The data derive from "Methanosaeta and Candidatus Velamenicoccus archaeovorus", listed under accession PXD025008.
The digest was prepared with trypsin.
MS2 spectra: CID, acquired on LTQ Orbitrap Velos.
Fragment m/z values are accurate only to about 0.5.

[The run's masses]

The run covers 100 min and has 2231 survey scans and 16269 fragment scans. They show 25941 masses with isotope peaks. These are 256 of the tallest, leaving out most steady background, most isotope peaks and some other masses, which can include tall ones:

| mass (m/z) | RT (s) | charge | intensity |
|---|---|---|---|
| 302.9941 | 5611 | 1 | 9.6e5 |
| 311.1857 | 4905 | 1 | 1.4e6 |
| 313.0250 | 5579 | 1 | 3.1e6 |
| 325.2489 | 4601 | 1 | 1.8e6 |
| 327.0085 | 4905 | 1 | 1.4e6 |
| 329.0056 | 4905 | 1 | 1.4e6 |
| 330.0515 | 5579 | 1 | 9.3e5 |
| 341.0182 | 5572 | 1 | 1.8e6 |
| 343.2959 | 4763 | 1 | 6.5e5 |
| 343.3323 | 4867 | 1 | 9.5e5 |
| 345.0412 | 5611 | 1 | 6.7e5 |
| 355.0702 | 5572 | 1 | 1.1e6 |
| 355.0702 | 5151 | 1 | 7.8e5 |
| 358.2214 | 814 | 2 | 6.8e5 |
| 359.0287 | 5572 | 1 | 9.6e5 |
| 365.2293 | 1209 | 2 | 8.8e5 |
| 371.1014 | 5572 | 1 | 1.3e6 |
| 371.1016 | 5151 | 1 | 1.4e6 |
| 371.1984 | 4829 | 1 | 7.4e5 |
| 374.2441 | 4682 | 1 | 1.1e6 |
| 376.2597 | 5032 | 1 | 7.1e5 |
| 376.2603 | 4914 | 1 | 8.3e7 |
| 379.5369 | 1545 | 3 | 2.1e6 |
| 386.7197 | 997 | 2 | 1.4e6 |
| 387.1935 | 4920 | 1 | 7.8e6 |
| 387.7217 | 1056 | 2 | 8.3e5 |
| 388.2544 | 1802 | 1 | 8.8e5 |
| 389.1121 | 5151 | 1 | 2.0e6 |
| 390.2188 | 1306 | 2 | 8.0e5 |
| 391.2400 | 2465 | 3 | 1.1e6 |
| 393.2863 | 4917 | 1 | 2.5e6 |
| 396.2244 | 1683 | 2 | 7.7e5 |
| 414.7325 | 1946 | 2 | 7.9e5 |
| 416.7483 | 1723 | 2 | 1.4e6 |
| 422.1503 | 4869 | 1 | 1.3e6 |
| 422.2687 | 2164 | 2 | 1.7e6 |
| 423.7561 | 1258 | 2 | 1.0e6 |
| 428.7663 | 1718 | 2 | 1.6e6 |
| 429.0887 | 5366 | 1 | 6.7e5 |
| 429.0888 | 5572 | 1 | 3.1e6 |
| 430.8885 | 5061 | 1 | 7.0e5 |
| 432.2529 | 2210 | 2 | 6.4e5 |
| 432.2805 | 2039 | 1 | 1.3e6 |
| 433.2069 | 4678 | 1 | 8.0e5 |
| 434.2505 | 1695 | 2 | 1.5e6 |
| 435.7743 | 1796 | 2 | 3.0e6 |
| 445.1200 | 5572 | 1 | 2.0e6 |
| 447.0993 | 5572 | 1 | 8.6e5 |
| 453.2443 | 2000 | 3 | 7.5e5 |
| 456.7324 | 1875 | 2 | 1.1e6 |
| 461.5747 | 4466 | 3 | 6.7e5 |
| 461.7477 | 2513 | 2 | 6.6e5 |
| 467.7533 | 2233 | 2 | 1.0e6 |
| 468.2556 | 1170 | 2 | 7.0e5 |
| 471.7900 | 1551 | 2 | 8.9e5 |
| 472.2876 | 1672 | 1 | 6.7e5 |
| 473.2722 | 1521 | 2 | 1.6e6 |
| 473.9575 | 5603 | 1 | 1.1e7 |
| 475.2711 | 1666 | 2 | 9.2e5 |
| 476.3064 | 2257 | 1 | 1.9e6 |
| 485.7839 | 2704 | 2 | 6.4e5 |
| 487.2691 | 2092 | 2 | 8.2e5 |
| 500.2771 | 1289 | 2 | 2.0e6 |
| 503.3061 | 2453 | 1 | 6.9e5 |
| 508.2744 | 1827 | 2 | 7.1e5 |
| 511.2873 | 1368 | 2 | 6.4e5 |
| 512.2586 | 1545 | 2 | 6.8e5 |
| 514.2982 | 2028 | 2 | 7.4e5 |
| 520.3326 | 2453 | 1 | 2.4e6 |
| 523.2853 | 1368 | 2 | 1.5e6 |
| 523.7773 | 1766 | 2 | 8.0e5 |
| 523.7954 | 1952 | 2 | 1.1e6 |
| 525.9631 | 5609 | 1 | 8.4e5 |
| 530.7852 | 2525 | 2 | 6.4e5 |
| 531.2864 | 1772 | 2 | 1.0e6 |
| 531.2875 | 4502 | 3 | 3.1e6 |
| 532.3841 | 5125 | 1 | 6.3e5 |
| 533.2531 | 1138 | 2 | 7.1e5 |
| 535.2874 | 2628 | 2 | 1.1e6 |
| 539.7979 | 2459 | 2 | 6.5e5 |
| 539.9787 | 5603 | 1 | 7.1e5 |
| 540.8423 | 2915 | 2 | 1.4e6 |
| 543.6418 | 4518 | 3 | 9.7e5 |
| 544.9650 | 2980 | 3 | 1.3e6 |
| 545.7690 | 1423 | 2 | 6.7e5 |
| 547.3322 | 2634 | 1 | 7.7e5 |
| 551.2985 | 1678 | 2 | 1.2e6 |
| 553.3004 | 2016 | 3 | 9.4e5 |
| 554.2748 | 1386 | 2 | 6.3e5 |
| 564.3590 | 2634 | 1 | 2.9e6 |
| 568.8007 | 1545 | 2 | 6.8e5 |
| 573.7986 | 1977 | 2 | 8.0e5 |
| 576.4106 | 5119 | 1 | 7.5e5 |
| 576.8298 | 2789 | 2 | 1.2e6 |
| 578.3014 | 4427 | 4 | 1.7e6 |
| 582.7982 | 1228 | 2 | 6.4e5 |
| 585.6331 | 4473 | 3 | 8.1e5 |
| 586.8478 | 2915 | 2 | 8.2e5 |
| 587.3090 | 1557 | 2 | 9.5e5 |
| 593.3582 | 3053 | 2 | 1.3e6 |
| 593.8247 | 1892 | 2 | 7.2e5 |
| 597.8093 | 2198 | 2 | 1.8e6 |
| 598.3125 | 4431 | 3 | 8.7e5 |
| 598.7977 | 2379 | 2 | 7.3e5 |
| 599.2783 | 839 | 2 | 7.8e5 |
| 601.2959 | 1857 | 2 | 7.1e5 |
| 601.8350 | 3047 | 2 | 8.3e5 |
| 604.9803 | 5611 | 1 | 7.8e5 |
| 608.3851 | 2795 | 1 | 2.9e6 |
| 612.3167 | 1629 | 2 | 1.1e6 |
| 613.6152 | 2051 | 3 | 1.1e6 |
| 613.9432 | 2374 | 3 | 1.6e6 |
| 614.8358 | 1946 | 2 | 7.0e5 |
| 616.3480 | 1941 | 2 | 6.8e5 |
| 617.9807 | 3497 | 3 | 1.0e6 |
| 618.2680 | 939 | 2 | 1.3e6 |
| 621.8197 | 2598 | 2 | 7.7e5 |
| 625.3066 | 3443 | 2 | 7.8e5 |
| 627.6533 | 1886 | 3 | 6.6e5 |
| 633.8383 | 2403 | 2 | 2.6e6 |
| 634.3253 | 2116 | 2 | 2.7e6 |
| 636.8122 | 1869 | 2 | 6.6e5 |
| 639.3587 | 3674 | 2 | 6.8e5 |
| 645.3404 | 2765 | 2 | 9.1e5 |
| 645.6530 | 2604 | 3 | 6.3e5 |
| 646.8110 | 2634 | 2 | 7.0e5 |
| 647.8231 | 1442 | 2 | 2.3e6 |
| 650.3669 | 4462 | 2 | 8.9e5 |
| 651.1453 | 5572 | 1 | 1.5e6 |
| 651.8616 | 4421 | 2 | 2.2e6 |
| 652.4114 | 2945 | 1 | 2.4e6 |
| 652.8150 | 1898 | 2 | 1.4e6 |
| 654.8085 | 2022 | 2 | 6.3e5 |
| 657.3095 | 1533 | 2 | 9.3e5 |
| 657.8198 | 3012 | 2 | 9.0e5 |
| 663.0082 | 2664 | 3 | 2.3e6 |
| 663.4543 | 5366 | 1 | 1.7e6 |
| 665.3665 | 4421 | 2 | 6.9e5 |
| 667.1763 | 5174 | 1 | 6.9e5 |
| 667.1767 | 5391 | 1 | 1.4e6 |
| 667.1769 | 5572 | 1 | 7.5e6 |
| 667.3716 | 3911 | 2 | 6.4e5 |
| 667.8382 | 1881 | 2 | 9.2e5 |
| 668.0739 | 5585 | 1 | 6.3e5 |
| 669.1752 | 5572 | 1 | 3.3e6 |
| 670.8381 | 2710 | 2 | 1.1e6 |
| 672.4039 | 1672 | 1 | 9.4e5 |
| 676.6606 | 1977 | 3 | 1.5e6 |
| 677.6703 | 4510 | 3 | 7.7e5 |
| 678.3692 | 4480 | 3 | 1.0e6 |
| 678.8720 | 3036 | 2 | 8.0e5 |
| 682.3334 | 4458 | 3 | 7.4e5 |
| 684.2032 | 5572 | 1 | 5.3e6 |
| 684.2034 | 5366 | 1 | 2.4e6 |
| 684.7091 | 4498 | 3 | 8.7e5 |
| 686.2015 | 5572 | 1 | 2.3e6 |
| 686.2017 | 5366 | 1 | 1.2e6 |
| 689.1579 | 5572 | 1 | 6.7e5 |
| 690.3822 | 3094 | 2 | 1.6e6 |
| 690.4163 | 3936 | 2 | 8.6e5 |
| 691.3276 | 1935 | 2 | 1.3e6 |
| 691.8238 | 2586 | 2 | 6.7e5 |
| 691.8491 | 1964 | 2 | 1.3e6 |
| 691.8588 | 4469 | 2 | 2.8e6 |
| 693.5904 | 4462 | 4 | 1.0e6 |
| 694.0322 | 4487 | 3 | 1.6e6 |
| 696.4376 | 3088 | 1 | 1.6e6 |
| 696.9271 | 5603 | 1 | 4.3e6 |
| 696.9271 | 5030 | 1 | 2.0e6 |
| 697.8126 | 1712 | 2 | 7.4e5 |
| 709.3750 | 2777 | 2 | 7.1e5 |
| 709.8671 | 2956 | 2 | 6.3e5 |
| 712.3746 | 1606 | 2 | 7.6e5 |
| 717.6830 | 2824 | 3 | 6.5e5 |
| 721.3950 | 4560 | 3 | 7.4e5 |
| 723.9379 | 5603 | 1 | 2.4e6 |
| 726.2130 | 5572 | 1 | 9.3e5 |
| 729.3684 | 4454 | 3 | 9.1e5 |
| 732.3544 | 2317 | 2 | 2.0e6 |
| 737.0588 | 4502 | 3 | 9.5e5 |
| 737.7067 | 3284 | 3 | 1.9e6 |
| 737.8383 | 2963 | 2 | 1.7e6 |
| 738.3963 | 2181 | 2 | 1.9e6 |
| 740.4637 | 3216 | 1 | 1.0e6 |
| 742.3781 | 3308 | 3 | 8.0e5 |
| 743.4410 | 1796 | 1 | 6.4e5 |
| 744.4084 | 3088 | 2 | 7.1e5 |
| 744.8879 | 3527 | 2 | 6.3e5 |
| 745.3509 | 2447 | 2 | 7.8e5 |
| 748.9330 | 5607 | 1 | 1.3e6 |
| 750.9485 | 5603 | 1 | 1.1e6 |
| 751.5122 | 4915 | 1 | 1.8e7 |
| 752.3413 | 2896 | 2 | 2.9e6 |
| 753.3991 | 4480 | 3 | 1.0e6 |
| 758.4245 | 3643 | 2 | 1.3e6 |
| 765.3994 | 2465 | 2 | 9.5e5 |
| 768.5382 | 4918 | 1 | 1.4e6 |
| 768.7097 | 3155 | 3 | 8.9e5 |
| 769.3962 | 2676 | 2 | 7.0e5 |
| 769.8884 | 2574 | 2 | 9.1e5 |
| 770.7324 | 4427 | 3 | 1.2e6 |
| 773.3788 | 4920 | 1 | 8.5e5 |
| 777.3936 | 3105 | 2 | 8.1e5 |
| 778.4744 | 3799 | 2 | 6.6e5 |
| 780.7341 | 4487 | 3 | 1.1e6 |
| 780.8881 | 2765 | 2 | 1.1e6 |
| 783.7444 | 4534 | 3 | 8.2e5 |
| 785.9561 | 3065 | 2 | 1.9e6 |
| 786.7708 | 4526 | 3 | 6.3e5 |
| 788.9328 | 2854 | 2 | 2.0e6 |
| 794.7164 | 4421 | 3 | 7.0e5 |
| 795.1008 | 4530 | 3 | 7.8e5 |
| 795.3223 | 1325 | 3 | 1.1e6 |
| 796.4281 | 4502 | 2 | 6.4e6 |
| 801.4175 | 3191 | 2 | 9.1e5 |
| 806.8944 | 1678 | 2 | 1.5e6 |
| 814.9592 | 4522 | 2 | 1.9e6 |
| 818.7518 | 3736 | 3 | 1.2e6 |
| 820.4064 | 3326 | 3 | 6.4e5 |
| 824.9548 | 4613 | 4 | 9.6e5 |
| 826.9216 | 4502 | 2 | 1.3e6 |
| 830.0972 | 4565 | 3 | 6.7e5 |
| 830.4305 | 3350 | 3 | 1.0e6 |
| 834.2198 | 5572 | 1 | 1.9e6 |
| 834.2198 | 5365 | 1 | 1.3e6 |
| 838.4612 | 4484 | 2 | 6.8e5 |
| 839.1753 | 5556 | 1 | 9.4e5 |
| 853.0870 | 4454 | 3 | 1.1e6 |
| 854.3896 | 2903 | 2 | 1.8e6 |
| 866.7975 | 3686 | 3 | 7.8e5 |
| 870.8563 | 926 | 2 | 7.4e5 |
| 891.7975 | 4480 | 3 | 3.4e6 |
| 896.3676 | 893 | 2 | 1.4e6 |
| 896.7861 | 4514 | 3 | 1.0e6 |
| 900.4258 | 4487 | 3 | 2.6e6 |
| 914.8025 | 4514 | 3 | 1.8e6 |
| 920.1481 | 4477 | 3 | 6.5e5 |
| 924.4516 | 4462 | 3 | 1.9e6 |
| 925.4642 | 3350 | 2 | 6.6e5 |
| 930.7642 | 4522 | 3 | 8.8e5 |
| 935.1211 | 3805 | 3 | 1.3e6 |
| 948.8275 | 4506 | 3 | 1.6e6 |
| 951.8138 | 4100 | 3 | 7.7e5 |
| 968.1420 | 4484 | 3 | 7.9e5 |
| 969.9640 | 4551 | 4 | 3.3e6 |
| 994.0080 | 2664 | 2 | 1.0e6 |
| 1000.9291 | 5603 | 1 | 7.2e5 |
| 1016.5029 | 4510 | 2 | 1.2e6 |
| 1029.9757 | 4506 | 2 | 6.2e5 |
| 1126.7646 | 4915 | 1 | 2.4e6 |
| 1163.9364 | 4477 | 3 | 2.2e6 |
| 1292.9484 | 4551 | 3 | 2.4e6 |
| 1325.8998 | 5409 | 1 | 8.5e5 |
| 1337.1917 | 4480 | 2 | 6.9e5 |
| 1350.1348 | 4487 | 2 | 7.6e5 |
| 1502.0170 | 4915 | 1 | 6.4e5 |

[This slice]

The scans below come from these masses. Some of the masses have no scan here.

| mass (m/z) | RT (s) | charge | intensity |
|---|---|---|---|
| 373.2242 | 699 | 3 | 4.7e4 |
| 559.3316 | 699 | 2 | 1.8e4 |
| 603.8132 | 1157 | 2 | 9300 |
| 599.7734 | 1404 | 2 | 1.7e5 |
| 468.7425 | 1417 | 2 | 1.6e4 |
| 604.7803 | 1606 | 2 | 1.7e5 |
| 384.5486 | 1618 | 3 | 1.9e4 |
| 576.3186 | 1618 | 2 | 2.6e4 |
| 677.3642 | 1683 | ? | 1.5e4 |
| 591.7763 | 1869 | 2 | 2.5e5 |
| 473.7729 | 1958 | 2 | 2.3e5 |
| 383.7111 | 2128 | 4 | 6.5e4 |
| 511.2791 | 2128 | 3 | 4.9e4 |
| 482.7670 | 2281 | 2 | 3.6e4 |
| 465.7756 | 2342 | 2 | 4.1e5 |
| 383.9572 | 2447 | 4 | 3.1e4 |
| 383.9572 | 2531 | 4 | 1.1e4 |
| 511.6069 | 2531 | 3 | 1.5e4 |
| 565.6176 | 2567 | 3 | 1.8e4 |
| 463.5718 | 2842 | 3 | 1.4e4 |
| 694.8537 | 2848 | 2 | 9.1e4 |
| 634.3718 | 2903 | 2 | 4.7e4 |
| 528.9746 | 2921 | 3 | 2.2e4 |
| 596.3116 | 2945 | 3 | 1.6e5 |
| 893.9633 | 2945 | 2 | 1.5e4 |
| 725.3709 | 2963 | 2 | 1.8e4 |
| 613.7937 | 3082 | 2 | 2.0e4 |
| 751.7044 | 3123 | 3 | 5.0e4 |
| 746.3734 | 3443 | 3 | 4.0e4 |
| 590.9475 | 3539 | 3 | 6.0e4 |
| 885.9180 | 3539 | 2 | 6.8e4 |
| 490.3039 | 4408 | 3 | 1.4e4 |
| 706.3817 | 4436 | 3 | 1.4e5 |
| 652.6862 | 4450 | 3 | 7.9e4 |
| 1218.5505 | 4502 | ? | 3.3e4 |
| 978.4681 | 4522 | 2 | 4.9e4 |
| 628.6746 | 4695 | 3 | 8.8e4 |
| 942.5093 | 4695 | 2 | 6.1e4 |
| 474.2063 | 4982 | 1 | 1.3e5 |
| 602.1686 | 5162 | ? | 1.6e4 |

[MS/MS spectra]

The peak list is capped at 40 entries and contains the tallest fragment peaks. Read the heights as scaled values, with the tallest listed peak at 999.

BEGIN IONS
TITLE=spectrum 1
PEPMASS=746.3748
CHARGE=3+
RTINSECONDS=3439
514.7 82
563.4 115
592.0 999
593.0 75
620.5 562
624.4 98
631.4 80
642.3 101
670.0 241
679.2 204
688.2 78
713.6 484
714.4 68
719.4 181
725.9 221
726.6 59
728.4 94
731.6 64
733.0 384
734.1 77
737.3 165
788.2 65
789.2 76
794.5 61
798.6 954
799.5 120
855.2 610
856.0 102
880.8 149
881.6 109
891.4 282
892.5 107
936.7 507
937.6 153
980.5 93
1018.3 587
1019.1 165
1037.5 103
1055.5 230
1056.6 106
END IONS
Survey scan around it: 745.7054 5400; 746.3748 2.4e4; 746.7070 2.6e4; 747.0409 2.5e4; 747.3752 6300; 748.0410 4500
Peak annotations: 631.4 = y5, 891.4 = y7, 514.7 = y8(2+), 563.4 = y9(2+), 592.0 = y10(2+), 620.5 = y11(2+), 670.0 = y12(2+), 713.6 = y13(2+), 798.6 = y15(2+), 855.2 = y16(2+), 936.7 = y17(2+), 1018.3 = y18(2+), 679.2 = y18(3+), 642.3 = b5, 1055.5 = b10, 624.4 = b5-18, 737.3 = b6-18, 980.5 = b9-18, 892.5 = y7 13C, 1056.6 = b10 13C
Call: TTYYLLGSVGGPHPYPEMVR (almost certain)

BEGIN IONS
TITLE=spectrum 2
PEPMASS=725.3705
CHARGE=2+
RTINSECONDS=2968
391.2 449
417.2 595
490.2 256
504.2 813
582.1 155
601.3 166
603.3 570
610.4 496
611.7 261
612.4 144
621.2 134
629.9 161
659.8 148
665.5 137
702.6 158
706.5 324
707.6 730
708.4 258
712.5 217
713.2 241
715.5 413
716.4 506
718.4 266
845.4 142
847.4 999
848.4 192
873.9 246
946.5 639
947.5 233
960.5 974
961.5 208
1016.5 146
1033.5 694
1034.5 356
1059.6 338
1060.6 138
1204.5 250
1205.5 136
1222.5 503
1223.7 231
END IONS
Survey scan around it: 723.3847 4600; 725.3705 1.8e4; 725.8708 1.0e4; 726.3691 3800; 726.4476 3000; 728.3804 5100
Peak annotations: 417.2 = y4, 504.2 = y5, 718.4 = y7, 847.4 = y8, 960.5 = y9, 1059.6 = y10, 1222.5 = y11, 611.7 = y11(2+), 391.2 = b3, 490.2 = b4, 946.5 = b8, 1033.5 = b9, 1204.5 = b11, 1016.5 = b9-17, 603.3 = y6 or b5, 716.4 = prec-18(2+), 848.4 = y8 13C, 947.5 = b8 13C, 961.5 = y9 13C, 1034.5 = b9 13C, 1060.6 = y10 13C, 1223.7 = y11 13C
Call: NIYVLEDVSGNAR (almost certain)

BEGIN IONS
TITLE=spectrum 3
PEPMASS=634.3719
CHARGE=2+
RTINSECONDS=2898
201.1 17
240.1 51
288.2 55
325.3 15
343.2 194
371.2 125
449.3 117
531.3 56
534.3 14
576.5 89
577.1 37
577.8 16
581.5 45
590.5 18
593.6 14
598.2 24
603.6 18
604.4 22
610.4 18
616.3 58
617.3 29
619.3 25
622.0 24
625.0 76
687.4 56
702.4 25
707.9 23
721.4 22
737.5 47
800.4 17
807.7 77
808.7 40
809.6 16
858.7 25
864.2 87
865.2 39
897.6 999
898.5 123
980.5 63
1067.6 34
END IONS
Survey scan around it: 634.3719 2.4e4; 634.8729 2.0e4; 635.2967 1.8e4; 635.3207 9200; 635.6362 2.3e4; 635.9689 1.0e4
Peak annotations: 288.2 = y2, 531.3 = y5, 687.4 = y7, 897.6 = y9, 449.3 = y9(2+), 1067.6 = y11, 201.1 = b2, 371.2 = b4, 581.5 = b6, 737.5 = b8, 980.5 = b11, 240.1 = b3-18, 343.2 = a4, 898.5 = y9 13C
Call: VTGIPIGVGADIR (almost certain)

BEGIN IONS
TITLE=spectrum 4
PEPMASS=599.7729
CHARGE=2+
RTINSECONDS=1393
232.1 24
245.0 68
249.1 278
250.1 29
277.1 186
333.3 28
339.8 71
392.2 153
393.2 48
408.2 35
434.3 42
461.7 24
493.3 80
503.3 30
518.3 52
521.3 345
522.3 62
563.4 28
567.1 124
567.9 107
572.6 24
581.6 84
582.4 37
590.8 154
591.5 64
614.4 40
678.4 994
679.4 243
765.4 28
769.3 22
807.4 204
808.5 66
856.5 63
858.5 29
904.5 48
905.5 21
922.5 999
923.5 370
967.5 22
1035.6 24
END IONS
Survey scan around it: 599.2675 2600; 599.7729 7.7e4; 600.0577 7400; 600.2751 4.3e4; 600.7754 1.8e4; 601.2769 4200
Peak annotations: 232.1 = y2, 333.3 = y3, 434.3 = y4, 678.4 = y6, 339.8 = y6(2+), 807.4 = y7, 922.5 = y8, 461.7 = y8(2+), 1035.6 = y9, 518.3 = y9(2+), 277.1 = b2, 392.2 = b3, 521.3 = b4, 765.4 = b6, 967.5 = b8, 563.4 = y5-18, 904.5 = y8-18, 503.3 = b4-18, 249.1 = a2, 493.3 = a4, 590.8 = prec-18(2+), 393.2 = b3 13C, 522.3 = b4 13C, 679.4 = y6 13C, 808.5 = y7 13C, 905.5 = y8-18 13C, 923.5 = y8 13C
Call: YLDEPM[+15.9949]TTGR (almost certain)

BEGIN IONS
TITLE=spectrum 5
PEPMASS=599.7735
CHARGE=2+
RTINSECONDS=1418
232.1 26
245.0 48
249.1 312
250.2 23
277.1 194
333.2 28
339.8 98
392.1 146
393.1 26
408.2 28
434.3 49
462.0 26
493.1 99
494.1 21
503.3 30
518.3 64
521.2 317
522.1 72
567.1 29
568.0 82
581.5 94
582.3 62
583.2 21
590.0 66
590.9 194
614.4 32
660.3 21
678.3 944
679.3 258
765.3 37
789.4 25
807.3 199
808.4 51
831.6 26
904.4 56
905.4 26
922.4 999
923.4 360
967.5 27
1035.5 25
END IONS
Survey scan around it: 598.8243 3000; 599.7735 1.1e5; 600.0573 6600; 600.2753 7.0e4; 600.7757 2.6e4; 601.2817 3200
Same precursor as scan 4 and at about the same time. Recurring here: scan 4's y3, y4, y6, y6(2+), y7, y8, y9 and y9(2+).
Peak annotations: 232.1 = y2, 333.2 = y3, 434.3 = y4, 678.3 = y6, 339.8 = y6(2+), 807.3 = y7, 922.4 = y8, 1035.5 = y9, 518.3 = y9(2+), 277.1 = b2, 392.1 = b3, 521.2 = b4, 765.3 = b6, 967.5 = b8, 660.3 = y6-18, 789.4 = y7-18, 904.4 = y8-18, 503.3 = b4-18, 249.1 = a2, 493.1 = a4, 590.9 = prec-18(2+), 393.1 = b3 13C, 522.1 = b4 13C, 679.3 = y6 13C, 808.4 = y7 13C, 923.4 = y8 13C
Call: YLDEPM[+15.9949]TTGR (almost certain)

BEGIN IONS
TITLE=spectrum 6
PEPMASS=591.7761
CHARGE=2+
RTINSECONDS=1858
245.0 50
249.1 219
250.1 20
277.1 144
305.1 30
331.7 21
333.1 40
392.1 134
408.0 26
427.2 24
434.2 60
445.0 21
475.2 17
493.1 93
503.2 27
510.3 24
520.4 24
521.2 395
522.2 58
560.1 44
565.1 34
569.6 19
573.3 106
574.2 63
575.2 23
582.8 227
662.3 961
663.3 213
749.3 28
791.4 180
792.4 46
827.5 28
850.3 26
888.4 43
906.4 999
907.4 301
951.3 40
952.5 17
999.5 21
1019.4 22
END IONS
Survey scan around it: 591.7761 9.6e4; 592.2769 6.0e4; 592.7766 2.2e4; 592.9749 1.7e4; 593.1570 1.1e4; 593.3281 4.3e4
Relative to scan 4, this peptide measures about 15.99 Da lighter. Shared peaks include that scan's b2, b3, b4, y3 and y4. Shifted by that mass, divided by the ion's charge: that scan's b6 to 749.3, b8 to 951.3, y6 to 662.3, y6(2+) to 331.7, y7 to 791.4.
Peak annotations: 333.1 = y3, 434.2 = y4, 565.1 = y5, 662.3 = y6, 331.7 = y6(2+), 791.4 = y7, 906.4 = y8, 1019.4 = y9, 510.3 = y9(2+), 277.1 = b2, 392.1 = b3, 521.2 = b4, 749.3 = b6, 850.3 = b7, 951.3 = b8, 888.4 = y8-18, 503.2 = b4-18, 249.1 = a2, 493.1 = a4, 582.8 = prec-18(2+), 522.2 = b4 13C, 663.3 = y6 13C, 792.4 = y7 13C, 907.4 = y8 13C, 952.5 = b8 13C
Call: YLDEPMTTGR (almost certain)

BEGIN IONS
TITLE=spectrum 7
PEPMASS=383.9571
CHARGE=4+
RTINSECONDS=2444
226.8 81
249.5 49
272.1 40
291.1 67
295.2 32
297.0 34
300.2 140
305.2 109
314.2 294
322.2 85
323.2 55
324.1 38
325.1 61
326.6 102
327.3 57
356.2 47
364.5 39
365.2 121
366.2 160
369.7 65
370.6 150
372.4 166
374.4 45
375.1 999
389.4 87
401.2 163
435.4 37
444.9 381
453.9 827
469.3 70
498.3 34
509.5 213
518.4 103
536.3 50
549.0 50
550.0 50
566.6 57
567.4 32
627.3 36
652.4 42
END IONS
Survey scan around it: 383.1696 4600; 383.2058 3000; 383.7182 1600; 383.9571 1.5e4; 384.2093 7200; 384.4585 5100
Peak annotations: 322.2 = y2, 536.3 = y4, 389.4 = y6(2+), 453.9 = y7(2+), 518.4 = y8(2+), 272.1 = b2, 401.2 = b3, 498.3 = b4, 627.3 = b5, 314.2 = b5(2+), 444.9 = y7-18(2+), 509.5 = y8-18(2+), 305.2 = y2-17 or b5-18(2+)
Call: N[+0.9840]REPEEIKTIFR (almost certain)

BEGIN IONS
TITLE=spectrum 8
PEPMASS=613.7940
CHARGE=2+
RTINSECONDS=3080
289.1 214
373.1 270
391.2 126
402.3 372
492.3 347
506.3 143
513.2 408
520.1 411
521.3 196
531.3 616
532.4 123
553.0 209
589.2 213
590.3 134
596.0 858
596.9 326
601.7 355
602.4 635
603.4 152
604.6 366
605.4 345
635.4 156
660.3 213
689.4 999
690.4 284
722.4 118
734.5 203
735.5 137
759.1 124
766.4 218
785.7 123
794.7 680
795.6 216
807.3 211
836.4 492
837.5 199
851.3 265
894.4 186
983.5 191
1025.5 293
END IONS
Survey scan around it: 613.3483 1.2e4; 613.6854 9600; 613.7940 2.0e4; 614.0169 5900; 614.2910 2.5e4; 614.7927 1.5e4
Peak annotations: 289.1 = y2, 402.3 = y3, 531.3 = y4, 602.4 = y5, 689.4 = y6, 836.4 = y7, 983.5 = y8, 492.3 = y8(2+), 391.2 = b3, 373.1 = b3-18, 520.1 = b4-18, 807.3 = b7-18, 604.6 = prec-18(2+), 532.4 = y4 13C, 603.4 = y5 13C, 690.4 = y6 13C, 837.5 = y7 13C
Call: ENFFSAELNR (almost certain)

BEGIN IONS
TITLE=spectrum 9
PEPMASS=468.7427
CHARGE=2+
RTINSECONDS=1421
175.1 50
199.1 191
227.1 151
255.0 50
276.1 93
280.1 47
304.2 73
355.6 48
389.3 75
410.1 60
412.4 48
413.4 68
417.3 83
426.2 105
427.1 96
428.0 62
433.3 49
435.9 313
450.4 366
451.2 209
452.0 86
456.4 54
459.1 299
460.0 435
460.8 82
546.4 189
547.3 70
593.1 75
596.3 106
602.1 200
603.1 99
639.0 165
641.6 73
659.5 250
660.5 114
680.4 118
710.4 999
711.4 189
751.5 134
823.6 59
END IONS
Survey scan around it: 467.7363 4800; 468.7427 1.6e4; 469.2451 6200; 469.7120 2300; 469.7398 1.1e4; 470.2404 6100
Peak annotations: 175.1 = y1, 304.2 = y2, 596.3 = y4, 710.4 = y5, 823.6 = y6, 412.4 = y6(2+), 227.1 = b2, 199.1 = a2, 460.0 = prec-18(2+), 711.4 = y5 13C
Call: ILNEYER (highly likely)

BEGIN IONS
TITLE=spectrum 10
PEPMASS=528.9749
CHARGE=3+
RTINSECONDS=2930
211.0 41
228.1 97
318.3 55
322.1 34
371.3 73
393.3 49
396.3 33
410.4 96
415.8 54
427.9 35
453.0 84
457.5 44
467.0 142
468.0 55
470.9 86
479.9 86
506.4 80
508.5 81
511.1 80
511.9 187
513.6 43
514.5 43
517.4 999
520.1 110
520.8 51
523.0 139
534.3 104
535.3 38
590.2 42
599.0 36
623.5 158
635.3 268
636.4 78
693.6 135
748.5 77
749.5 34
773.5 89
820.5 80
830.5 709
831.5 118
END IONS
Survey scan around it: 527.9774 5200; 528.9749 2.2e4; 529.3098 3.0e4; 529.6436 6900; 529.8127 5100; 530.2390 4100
Peak annotations: 371.3 = y3, 534.3 = y4, 635.3 = y5, 318.3 = y5(2+), 748.5 = y6, 693.6 = y12(2+), 410.4 = b8-18(2+), 467.0 = b9-18(2+), 517.4 = b10-18(2+) or y4-17, 523.0 = prec-18(3+), 535.3 = y4 13C, 636.4 = y5 13C, 749.5 = y6 13C
Call: QAGLKPEILTYVPR (highly likely)

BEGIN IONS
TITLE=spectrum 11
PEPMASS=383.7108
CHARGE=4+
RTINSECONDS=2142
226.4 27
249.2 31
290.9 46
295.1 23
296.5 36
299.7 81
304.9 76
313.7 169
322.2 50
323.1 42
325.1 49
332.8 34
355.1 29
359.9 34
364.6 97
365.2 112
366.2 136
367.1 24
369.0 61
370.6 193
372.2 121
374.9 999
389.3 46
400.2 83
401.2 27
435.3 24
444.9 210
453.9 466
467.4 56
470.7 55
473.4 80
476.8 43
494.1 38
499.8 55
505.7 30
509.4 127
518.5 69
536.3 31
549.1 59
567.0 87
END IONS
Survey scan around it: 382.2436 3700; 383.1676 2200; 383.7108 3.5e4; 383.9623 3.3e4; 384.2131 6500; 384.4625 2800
Compared with scan 7, this peptide measures about 0.99 Da lighter. Recurring here: that scan's y2, y4 and y7(2+).
Peak annotations: 322.2 = y2, 435.3 = y3, 536.3 = y4, 453.9 = y7(2+), 567.0 = y9(2+), 473.4 = y11(3+), 400.2 = b3, 313.7 = b5(2+), 444.9 = y7-18(2+), 509.4 = y8-18(2+), 372.2 = a3, 401.2 = b3 13C
Call: NREPEEIKTIFR (almost certain)

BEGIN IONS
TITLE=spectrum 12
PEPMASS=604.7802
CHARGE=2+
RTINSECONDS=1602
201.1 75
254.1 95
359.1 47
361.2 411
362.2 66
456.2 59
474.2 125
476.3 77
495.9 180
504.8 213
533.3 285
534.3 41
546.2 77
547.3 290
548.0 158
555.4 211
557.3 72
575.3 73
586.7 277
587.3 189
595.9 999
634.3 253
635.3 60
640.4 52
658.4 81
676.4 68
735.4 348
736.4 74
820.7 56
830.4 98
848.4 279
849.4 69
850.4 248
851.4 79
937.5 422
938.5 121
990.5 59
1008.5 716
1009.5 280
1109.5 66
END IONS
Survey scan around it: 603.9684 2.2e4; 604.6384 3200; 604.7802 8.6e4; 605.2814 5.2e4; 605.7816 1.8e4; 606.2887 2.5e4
Peak annotations: 361.2 = y2, 476.3 = y3, 533.3 = y4, 634.3 = y5, 735.4 = y6, 850.4 = y7, 937.5 = y8, 1008.5 = y9, 504.8 = y9(2+), 1109.5 = y10, 555.4 = y10(2+), 201.1 = b2, 474.2 = b5, 575.3 = b6, 676.4 = b7, 848.4 = b9, 990.5 = y9-18, 495.9 = y9-18(2+), 254.1 = b3-18, 456.2 = b5-18, 557.3 = b6-18, 658.4 = b7-18, 830.4 = b9-18, 547.3 = a6, 595.9 = prec-18(2+), 362.2 = y2 13C, 534.3 = y4 13C, 635.3 = y5 13C, 736.4 = y6 13C, 849.4 = b9 13C, 851.4 = y7 13C, 938.5 = y8 13C, 1009.5 = y9 13C
Call: VTASDTTGDWR (almost certain)

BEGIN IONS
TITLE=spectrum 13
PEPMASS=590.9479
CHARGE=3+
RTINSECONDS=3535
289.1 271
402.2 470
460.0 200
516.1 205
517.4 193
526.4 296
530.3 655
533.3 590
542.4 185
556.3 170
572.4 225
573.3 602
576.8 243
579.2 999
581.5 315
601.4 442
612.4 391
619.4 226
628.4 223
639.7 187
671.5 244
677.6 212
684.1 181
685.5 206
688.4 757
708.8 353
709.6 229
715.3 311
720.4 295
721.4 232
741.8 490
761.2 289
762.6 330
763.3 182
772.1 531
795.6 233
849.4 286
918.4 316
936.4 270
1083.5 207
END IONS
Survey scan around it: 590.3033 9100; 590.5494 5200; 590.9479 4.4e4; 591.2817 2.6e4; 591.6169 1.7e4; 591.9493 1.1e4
Peak annotations: 289.1 = y2, 402.2 = y3, 530.3 = y4, 601.4 = y5, 688.4 = y6, 526.4 = y9(2+), 628.4 = y11(2+), 772.1 = y14(2+), 516.1 = b5, 573.3 = b6, 720.4 = b7, 849.4 = b8, 936.4 = b9, 1083.5 = b10, 542.4 = b10(2+), 685.5 = b13(2+), 741.8 = b14(2+), 671.5 = y6-17, 619.4 = y11-18(2+), 684.1 = y12-18(2+), 918.4 = b9-18, 460.0 = b9-18(2+), 533.3 = b10-18(2+), 576.8 = b11-18(2+), 612.4 = b12-18(2+), 763.3 = y14-17(2+) or y14-18(2+)
Call: LDASEGFESFSAQINR (almost certain)

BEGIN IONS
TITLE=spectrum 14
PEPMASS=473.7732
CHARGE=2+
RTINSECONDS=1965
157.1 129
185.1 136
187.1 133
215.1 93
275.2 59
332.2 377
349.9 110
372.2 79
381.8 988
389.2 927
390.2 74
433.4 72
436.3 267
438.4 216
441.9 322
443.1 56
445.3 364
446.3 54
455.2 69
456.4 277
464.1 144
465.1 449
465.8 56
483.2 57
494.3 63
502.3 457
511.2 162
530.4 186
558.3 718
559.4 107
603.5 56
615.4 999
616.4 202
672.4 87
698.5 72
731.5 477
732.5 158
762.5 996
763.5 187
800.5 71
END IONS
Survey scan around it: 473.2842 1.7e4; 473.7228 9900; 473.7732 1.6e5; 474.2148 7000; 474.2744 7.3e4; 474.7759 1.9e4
Peak annotations: 275.2 = y2, 389.2 = y3, 502.3 = y4, 615.4 = y5, 762.5 = y6, 381.8 = y6(2+), 438.4 = y7(2+), 185.1 = b2, 332.2 = b3, 445.3 = b4, 558.3 = b5, 672.4 = b6, 800.5 = b7, 372.2 = y3-17, 157.1 = a2, 530.4 = a5, 465.1 = prec-18(2+), 390.2 = y3 13C, 446.3 = b4 13C, 559.4 = b5 13C, 616.4 = y5 13C, 763.5 = y6 13C
Call: ALM[+15.9949]LLNQK (almost certain)

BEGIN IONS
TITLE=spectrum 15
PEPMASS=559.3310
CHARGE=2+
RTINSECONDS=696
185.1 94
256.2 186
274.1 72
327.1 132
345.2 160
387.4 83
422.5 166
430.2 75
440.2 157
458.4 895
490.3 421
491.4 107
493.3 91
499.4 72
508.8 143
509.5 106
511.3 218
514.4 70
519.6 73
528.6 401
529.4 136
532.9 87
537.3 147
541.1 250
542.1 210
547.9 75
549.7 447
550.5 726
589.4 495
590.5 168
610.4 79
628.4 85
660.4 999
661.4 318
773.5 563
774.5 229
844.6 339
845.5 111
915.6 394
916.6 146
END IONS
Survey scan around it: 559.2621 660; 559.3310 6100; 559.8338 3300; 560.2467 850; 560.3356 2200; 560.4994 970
Peak annotations: 490.3 = y4, 589.4 = y5, 660.4 = y6, 773.5 = y7, 387.4 = y7(2+), 844.6 = y8, 915.6 = y9, 508.8 = y10(2+), 274.1 = b3, 345.2 = b4, 529.4 = b6, 628.4 = b7, 185.1 = b2-18, 256.2 = b3-18, 327.1 = b4-18, 440.2 = b5-18, 511.3 = b6-18, 610.4 = b7-18, 430.2 = a5, 458.4 = y9(2+) or b5, 550.5 = prec-18(2+), 491.4 = y4 13C, 590.5 = y5 13C, 661.4 = y6 13C, 774.5 = y7 13C, 845.5 = y8 13C, 916.6 = y9 13C
Call: TTAALAVSQKK (almost certain)

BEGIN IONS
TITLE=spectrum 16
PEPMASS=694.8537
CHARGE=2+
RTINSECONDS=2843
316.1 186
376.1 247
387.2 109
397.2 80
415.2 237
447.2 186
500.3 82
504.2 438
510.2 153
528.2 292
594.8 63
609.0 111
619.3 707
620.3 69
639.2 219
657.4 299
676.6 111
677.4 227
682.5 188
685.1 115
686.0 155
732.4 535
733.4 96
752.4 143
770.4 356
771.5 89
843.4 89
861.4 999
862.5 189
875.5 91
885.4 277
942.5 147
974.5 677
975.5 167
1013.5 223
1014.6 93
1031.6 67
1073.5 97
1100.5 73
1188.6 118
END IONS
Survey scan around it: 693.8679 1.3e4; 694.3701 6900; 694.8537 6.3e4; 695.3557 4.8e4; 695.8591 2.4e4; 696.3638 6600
Peak annotations: 376.1 = y3, 447.2 = y4, 504.2 = y5, 619.3 = y6, 732.4 = y7, 861.4 = y8, 974.5 = y9, 1073.5 = y10, 1188.6 = y11, 594.8 = y11(2+), 316.1 = b3, 415.2 = b4, 528.2 = b5, 657.4 = b6, 770.4 = b7, 885.4 = b8, 942.5 = b9, 1013.5 = b10, 1100.5 = b11, 843.4 = y8-18, 397.2 = b4-18, 510.2 = b5-18, 752.4 = b7-18, 387.2 = a4, 500.3 = a5, 686.0 = prec-18(2+), 620.3 = y6 13C, 733.4 = y7 13C, 771.5 = b7 13C, 862.5 = y8 13C, 975.5 = y9 13C, 1014.6 = b10 13C
Call: SLDVIEIDGASNR (almost certain)

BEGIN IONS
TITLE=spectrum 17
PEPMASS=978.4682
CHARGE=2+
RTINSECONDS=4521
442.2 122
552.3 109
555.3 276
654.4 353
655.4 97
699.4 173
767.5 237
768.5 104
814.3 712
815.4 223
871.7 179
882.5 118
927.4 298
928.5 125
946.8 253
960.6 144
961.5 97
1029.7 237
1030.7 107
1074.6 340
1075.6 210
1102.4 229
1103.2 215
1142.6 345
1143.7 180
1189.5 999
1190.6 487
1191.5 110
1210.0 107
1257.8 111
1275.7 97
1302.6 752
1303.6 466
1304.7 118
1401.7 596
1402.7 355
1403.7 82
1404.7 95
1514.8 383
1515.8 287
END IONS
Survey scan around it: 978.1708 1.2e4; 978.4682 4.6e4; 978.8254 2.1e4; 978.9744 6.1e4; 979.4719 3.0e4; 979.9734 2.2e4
Peak annotations: 552.3 = y4, 699.4 = y5, 814.3 = y6, 927.4 = y7, 1074.6 = y8, 1189.5 = y9, 1302.6 = y10, 1401.7 = y11, 1514.8 = y12, 871.7 = y15(2+), 442.2 = b5, 555.3 = b6, 654.4 = b7, 767.5 = b8, 882.5 = b9, 1029.7 = b10, 1142.6 = b11, 1257.8 = b12, 1404.7 = b13, 655.4 = b7 13C, 768.5 = b8 13C, 815.4 = y6 13C, 928.5 = y7 13C, 1030.7 = b10 13C, 1075.6 = y8 13C, 1143.7 = b11 13C, 1190.6 = y9 13C, 1303.6 = y10 13C, 1402.7 = y11 13C, 1515.8 = y12 13C
Call: DVGGIIVIDFIDM[+15.9949]M[+15.9949]EEK (almost certain)

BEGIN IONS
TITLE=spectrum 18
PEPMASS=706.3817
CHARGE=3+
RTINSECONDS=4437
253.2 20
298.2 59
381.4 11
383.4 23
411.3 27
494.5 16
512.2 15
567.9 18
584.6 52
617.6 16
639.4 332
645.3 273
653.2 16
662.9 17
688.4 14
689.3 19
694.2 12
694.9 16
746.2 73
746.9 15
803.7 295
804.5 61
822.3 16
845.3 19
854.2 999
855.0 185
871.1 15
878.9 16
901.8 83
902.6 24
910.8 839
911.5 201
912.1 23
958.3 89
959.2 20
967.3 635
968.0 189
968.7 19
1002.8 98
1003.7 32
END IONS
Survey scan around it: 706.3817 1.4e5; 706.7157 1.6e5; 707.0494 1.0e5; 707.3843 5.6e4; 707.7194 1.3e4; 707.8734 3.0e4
Peak annotations: 746.2 = y13(2+), 803.7 = y14(2+), 854.2 = y15(2+), 910.8 = y16(2+), 967.3 = y17(2+), 645.3 = y17(3+), 1002.8 = y18(2+), 298.2 = b3, 411.3 = b4, 958.3 = y17-18(2+), 383.4 = a4, 901.8 = y16-18(2+) or y16-17(2+)
Call: LAILTDADAVM[+15.9949]IYHLINSK (almost certain)

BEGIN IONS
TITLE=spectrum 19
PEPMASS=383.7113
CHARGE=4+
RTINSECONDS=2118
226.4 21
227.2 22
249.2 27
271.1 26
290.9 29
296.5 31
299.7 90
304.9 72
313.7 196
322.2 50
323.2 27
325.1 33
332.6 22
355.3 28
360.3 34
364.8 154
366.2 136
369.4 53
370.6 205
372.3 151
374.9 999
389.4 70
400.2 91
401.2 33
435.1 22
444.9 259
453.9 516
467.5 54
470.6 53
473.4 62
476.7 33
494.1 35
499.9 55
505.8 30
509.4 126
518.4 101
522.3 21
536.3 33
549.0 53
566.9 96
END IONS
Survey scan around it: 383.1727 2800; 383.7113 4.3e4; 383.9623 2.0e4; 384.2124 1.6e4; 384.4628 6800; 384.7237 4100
The same precursor as scan 11 and at about the same time. Recurring here: that scan's b3, b5(2+), y2, y4, y7(2+) and y9(2+).
Peak annotations: 322.2 = y2, 536.3 = y4, 453.9 = y7(2+), 518.4 = y8(2+), 566.9 = y9(2+), 271.1 = b2, 400.2 = b3, 313.7 = b5(2+), 444.9 = y7-18(2+), 509.4 = y8-18(2+), 372.3 = a3 or y9-18(3+), 401.2 = b3 13C
Call: NREPEEIKTIFR (almost certain)

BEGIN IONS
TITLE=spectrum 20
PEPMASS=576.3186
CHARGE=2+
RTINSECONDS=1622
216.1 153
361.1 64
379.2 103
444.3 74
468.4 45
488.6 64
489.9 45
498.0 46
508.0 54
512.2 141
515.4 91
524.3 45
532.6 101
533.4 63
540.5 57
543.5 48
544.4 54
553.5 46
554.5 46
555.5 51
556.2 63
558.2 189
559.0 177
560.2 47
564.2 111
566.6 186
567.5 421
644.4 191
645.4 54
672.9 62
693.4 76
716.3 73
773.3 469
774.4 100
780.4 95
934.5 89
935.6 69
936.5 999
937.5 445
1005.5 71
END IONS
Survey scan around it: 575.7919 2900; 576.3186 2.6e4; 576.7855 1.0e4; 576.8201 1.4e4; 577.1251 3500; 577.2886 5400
Peak annotations: 444.3 = y4, 644.4 = y6, 773.3 = y7, 936.5 = y8, 532.6 = y9(2+), 216.1 = b2, 379.2 = b3, 934.5 = b8, 1005.5 = b9, 555.5 = y5-18, 556.2 = y5-17, 361.1 = b3-18, 567.5 = prec-18(2+), 645.4 = y6 13C, 774.4 = y7 13C, 937.5 = y8 13C
Call: SKYEAELLAK (almost certain)

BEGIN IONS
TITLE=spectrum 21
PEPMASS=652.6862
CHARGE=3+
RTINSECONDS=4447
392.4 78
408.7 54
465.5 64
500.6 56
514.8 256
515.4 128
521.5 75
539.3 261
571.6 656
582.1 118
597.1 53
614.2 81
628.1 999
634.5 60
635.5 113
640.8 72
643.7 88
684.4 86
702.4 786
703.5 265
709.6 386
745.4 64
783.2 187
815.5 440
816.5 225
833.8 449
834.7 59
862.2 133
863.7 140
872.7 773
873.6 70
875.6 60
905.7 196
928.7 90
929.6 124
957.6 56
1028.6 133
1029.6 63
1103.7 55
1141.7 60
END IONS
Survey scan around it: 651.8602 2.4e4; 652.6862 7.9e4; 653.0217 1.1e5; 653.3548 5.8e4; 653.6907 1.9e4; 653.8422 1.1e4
Peak annotations: 392.4 = y4, 539.3 = y5, 702.4 = y6, 815.5 = y7, 928.7 = y8, 500.6 = y9(2+), 872.7 = y16(2+), 582.1 = y16(3+), 957.6 = b9, 1028.6 = b10, 514.8 = b10(2+), 1141.7 = b11, 571.6 = b11(2+), 628.1 = b12(2+), 709.6 = b13(2+), 783.2 = b14(2+), 833.8 = b15(2+), 862.2 = b16(2+), 905.7 = b17(2+), 684.4 = y6-18, 863.7 = y16-18(2+), 929.6 = a9, 703.5 = y6 13C, 816.5 = y7 13C, 1029.6 = b10 13C
Call: IVPKDEFGAALLYFTGSK (almost certain)

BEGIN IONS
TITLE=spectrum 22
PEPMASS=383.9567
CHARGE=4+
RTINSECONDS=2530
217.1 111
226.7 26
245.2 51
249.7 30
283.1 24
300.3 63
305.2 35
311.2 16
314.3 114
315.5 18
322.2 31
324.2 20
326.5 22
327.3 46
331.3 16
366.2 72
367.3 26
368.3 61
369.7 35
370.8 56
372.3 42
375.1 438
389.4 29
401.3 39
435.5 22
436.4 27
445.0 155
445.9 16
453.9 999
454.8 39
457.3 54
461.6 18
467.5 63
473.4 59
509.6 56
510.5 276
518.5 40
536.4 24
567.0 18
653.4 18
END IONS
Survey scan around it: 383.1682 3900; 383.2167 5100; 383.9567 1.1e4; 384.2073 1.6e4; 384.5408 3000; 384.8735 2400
The same precursor as scan 7. Recurring here: that scan's b3, b5(2+), y2, y4, y6(2+) and y7(2+).
Peak annotations: 322.2 = y2, 536.4 = y4, 389.4 = y6(2+), 453.9 = y7(2+), 401.3 = b3, 314.3 = b5(2+), 445.0 = y7-18(2+)
Call: N[+0.9840]REPEEIKTIFR (highly likely)

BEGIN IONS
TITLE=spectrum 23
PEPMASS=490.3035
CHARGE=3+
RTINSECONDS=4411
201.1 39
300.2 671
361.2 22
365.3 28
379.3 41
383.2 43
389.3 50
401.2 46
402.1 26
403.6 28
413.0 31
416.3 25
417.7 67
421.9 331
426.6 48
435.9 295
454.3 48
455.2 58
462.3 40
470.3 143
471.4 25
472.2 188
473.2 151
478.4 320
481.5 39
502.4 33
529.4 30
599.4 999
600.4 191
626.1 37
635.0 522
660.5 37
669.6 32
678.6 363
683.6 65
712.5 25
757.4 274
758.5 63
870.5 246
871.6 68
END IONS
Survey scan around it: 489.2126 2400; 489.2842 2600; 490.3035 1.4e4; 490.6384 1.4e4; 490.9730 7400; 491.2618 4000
Peak annotations: 389.3 = y3, 502.4 = y4, 599.4 = y5, 300.2 = y5(2+), 712.5 = y6, 635.0 = y11(2+), 678.6 = y12(2+), 201.1 = b2, 401.2 = b4, 529.4 = b5, 757.4 = b7, 379.3 = b7(2+), 870.5 = b8, 435.9 = b8(2+), 383.2 = b4-18, 600.4 = y5 13C, 758.5 = b7 13C, 871.6 = b8 13C
Call: ISSIKDLLPLLEK (almost certain)

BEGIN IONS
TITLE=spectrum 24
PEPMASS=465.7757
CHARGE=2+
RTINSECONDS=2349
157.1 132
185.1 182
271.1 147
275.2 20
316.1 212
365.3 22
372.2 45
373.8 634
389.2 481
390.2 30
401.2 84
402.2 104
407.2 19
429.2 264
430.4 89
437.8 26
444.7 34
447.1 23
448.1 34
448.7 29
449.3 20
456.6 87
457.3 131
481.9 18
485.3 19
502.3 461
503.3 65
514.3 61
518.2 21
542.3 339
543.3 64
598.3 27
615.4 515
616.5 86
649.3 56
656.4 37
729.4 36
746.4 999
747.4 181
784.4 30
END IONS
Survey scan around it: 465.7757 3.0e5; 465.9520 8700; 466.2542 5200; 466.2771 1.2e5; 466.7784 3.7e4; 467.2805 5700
Relative to scan 14, this peptide measures about 16.00 Da lighter. The peaks in common include that scan's b2, y2, y3, y4 and y5. Shifted by that mass: that scan's b3 to 316.1, b4 to 429.2, b5 to 542.3, b6 to 656.4, b7 to 784.4.
Peak annotations: 275.2 = y2, 389.2 = y3, 502.3 = y4, 615.4 = y5, 746.4 = y6, 373.8 = y6(2+), 185.1 = b2, 316.1 = b3, 429.2 = b4, 542.3 = b5, 656.4 = b6, 784.4 = b7, 372.2 = y3-17, 485.3 = y4-17, 598.3 = y5-17, 729.4 = y6-17, 157.1 = a2, 401.2 = a4, 514.3 = a5, 456.6 = prec-18(2+), 390.2 = y3 13C, 503.3 = y4 13C, 543.3 = b5 13C, 616.5 = y5 13C, 747.4 = y6 13C
Call: ALMLLNQK (almost certain)

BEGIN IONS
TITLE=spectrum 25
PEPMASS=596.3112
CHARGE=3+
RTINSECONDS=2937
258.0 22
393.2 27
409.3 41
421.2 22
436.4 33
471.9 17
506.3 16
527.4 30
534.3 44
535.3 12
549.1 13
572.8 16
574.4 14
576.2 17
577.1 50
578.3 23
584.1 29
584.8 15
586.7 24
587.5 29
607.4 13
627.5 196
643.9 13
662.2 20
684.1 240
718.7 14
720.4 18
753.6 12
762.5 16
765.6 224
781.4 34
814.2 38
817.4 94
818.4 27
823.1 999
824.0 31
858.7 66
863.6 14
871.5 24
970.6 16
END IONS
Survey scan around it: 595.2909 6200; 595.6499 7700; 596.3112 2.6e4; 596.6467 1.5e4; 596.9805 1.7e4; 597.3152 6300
Peak annotations: 817.4 = y7, 409.3 = y7(2+), 527.4 = y9(2+), 577.1 = y10(2+), 627.5 = y11(2+), 684.1 = y12(2+), 765.6 = y13(2+), 823.1 = y14(2+), 858.7 = y15(2+), 258.0 = b3, 421.2 = b4, 871.5 = b8, 436.4 = b8(2+), 393.2 = a4, 818.4 = y7 13C
Call: AADYITVHVPLTEETK (almost certain)

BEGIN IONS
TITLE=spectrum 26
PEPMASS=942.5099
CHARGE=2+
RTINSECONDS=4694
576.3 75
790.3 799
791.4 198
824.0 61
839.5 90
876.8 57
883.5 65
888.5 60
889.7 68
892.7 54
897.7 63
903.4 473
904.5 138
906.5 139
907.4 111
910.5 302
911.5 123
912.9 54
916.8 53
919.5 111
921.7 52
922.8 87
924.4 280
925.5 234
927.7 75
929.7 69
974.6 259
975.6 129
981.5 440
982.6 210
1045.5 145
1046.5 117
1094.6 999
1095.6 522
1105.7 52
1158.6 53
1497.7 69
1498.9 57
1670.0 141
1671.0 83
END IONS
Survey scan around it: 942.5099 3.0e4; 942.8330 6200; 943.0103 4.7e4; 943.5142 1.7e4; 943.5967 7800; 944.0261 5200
Peak annotations: 790.3 = y8, 903.4 = y9, 974.6 = y10, 1045.5 = y11, 1158.6 = y12, 839.5 = b8, 910.5 = b9, 981.5 = b10, 1094.6 = b11, 1497.7 = b15, 1670.0 = b17, 791.4 = y8 13C, 904.5 = y9 13C, 911.5 = b9 13C, 975.6 = y10 13C, 982.6 = b10 13C, 1046.5 = y11 13C, 1095.6 = b11 13C, 1498.9 = b15 13C, 1671.0 = b17 13C
Call: GILVEDVLAAIGQFAGDPV (highly likely)

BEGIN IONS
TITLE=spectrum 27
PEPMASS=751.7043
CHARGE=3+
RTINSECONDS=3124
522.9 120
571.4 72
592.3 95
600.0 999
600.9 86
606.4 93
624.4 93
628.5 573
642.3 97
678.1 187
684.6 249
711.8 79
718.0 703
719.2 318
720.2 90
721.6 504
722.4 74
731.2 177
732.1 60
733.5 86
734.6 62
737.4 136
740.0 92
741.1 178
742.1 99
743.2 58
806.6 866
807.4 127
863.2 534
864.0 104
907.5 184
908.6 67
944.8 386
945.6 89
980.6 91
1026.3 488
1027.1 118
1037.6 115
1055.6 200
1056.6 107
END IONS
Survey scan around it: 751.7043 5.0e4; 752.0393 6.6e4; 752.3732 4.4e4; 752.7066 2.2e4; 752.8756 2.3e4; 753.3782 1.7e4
Relative to scan 1, this peptide measures about 15.99 Da heavier. Shared peaks include that scan's b5 and b10. Shifted by that mass, divided by the ion's charge: scan 1's y7 to 907.5, y8(2+) to 522.9, y9(2+) to 571.4, y10(2+) to 600.0, y11(2+) to 628.5.
Peak annotations: 907.5 = y7, 522.9 = y8(2+), 571.4 = y9(2+), 600.0 = y10(2+), 628.5 = y11(2+), 678.1 = y12(2+), 721.6 = y13(2+), 806.6 = y15(2+), 863.2 = y16(2+), 944.8 = y17(2+), 1026.3 = y18(2+), 684.6 = y18(3+), 718.0 = y19(3+), 642.3 = b5, 1055.6 = b10, 737.4 = b6-18, 980.6 = b9-18, 908.6 = y7 13C, 1056.6 = b10 13C
Call: TTYYLLGSVGGPHPYPEM[+15.9949]VR (almost certain)

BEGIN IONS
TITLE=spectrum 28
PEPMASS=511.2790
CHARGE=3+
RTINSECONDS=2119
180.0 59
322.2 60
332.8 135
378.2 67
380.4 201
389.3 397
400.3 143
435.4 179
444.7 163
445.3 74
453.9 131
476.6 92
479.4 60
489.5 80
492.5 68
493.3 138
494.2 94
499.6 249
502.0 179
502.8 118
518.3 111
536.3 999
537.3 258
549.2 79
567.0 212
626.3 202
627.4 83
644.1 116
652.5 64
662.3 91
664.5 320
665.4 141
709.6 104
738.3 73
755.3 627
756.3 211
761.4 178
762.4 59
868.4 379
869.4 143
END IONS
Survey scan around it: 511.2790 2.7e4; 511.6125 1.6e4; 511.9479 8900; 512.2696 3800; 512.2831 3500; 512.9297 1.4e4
The same neutral mass as scan 19, in a different charge state and at about the same time. Shared peaks include that scan's b3, y2, y4, y7(2+) and y9(2+).
Peak annotations: 322.2 = y2, 536.3 = y4, 664.5 = y5, 389.3 = y6(2+), 453.9 = y7(2+), 567.0 = y9(2+), 709.6 = y11(2+), 400.3 = b3, 626.3 = b5, 755.3 = b6, 868.4 = b7, 549.2 = b9(2+), 380.4 = y6-18(2+), 479.4 = b4-18, 738.3 = b6-17, 518.3 = y8(2+) or y4-18, 537.3 = y4 13C, 627.4 = b5 13C, 665.4 = y5 13C, 756.3 = b6 13C, 869.4 = b7 13C
Call: NREPEEIKTIFR (almost certain)

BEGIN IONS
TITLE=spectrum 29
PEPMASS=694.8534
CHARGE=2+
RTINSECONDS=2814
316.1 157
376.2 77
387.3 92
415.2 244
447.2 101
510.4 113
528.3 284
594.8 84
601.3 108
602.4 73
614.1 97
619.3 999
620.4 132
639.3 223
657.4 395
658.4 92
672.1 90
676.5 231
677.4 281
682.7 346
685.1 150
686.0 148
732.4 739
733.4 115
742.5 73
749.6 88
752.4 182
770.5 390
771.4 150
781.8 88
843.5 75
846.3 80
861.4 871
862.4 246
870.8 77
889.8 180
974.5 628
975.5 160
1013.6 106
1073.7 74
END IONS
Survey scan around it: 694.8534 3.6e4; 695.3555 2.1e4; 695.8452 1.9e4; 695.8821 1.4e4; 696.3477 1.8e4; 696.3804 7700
Same precursor as scan 16 and at about the same time. The peaks in common include scan 16's y3, y4, y6, y7, y8, y9, y10 and y11(2+).
Peak annotations: 376.2 = y3, 447.2 = y4, 619.3 = y6, 732.4 = y7, 861.4 = y8, 974.5 = y9, 1073.7 = y10, 594.8 = y11(2+), 316.1 = b3, 415.2 = b4, 528.3 = b5, 657.4 = b6, 770.5 = b7, 1013.6 = b10, 601.3 = y6-18, 843.5 = y8-18, 510.4 = b5-18, 639.3 = b6-18, 752.4 = b7-18, 387.3 = a4, 742.5 = a7, 620.4 = y6 13C, 658.4 = b6 13C, 733.4 = y7 13C, 771.4 = b7 13C, 862.4 = y8 13C, 975.5 = y9 13C
Call: SLDVIEIDGASNR (almost certain)

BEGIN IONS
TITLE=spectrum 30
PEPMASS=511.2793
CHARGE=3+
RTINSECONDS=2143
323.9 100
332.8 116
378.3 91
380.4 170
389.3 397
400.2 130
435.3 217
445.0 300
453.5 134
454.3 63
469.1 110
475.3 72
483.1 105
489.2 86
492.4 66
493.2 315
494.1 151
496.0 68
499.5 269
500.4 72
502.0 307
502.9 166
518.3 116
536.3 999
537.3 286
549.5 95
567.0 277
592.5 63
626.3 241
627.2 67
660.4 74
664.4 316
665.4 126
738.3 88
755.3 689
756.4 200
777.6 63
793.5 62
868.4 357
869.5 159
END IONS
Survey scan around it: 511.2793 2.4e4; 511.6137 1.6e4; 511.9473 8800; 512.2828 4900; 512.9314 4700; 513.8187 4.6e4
Same neutral mass as scan 19, in a different charge state and at about the same time. Recurring here: that scan's b3, y4 and y9(2+).
Peak annotations: 435.3 = y3, 536.3 = y4, 664.4 = y5, 777.6 = y6, 389.3 = y6(2+), 567.0 = y9(2+), 400.2 = b3, 626.3 = b5, 755.3 = b6, 868.4 = b7, 549.5 = b9(2+), 380.4 = y6-18(2+), 445.0 = y7-18(2+), 738.3 = b6-17, 332.8 = y5(2+) or b8(3+), 378.3 = b6(2+) or y9(3+), 453.5 = b11(3+) or y7(2+), 518.3 = y8(2+) or y4-18, 537.3 = y4 13C, 627.2 = b5 13C, 665.4 = y5 13C, 756.4 = b6 13C, 869.5 = b7 13C
Call: NREPEEIKTIFR (almost certain)

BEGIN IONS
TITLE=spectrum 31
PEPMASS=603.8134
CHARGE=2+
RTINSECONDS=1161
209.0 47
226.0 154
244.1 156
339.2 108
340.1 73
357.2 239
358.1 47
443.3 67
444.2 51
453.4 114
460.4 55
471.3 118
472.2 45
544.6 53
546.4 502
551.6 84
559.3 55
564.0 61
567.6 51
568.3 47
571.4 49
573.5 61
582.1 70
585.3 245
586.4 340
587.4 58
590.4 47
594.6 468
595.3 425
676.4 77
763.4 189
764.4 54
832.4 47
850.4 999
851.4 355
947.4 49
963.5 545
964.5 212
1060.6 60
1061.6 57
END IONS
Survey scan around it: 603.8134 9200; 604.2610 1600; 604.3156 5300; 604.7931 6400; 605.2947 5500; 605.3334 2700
Peak annotations: 460.4 = y4, 676.4 = y6, 763.4 = y7, 850.4 = y8, 963.5 = y9, 546.4 = y10(2+), 244.1 = b2, 357.2 = b3, 444.2 = b4, 947.4 = b9, 1060.6 = b10, 443.3 = y4-17, 571.4 = y5-18, 832.4 = y8-18, 226.0 = b2-18, 339.2 = b3-18, 590.4 = a6, 594.6 = prec-18(2+), 358.1 = b3 13C, 764.4 = y7 13C, 851.4 = y8 13C, 964.5 = y9 13C
Call: DKISSSEEAIK (almost certain)

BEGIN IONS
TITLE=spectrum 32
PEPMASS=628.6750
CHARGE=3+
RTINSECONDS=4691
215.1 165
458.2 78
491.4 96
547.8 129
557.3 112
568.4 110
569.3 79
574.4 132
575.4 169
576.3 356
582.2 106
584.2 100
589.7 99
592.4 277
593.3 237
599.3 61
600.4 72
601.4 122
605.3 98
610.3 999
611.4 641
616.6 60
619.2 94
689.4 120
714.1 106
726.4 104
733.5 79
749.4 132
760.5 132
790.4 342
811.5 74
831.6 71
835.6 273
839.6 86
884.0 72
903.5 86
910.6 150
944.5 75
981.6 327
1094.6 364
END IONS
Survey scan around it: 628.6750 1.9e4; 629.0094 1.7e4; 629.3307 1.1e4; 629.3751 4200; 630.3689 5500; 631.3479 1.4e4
The same neutral mass as scan 26, in a different charge state and at about the same time. Recurring here: that scan's b8, b9, b10, b11, y8 and y9.
Peak annotations: 215.1 = y2, 458.2 = y5, 605.3 = y6, 733.5 = y7, 790.4 = y8, 903.5 = y9, 726.4 = b7, 839.6 = b8, 910.6 = b9, 981.6 = b10, 491.4 = b10(2+), 1094.6 = b11, 547.8 = b11(2+), 576.3 = b12(2+), 714.1 = b14(2+), 749.4 = b15(2+), 835.6 = b17(2+), 884.0 = b18(2+), 599.3 = a6, 811.5 = a8
Call: GILVEDVLAAIGQFAGDPV (almost certain)

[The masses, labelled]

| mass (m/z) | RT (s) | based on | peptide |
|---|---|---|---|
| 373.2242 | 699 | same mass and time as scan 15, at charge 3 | TTAALAVSQKK |
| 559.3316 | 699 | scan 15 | TTAALAVSQKK |
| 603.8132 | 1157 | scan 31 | DKISSSEEAIK |
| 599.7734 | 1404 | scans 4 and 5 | YLDEPM[+15.9949]TTGR |
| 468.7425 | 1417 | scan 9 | ILNEYER |
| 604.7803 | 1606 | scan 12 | VTASDTTGDWR |
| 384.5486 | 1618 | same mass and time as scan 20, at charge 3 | SKYEAELLAK |
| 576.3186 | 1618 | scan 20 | SKYEAELLAK |
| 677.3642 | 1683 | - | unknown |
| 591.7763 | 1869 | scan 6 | YLDEPMTTGR |
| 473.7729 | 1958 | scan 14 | ALM[+15.9949]LLNQK |
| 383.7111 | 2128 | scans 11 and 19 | NREPEEIKTIFR |
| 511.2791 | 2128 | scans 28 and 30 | NREPEEIKTIFR |
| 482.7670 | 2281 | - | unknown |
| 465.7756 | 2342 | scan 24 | ALMLLNQK |
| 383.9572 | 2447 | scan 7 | N[+0.9840]REPEEIKTIFR |
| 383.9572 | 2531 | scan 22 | N[+0.9840]REPEEIKTIFR |
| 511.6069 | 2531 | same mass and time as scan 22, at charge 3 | N[+0.9840]REPEEIKTIFR |
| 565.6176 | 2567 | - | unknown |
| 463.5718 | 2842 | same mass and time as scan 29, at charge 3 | SLDVIEIDGASNR |
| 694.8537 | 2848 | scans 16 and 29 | SLDVIEIDGASNR |
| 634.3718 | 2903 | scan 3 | VTGIPIGVGADIR |
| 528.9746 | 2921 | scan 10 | QAGLKPEILTYVPR |
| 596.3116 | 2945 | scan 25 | AADYITVHVPLTEETK |
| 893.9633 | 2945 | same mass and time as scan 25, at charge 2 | AADYITVHVPLTEETK |
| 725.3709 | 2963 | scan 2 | NIYVLEDVSGNAR |
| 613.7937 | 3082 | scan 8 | ENFFSAELNR |
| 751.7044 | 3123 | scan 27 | TTYYLLGSVGGPHPYPEM[+15.9949]VR |
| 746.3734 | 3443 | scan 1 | TTYYLLGSVGGPHPYPEMVR |
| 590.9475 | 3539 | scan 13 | LDASEGFESFSAQINR |
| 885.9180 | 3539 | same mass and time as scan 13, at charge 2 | LDASEGFESFSAQINR |
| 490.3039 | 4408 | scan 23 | ISSIKDLLPLLEK |
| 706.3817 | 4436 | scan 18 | LAILTDADAVM[+15.9949]IYHLINSK |
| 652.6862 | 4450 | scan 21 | IVPKDEFGAALLYFTGSK |
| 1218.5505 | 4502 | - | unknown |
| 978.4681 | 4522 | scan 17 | DVGGIIVIDFIDM[+15.9949]M[+15.9949]EEK |
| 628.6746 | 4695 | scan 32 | GILVEDVLAAIGQFAGDPV |
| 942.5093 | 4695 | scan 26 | GILVEDVLAAIGQFAGDPV |
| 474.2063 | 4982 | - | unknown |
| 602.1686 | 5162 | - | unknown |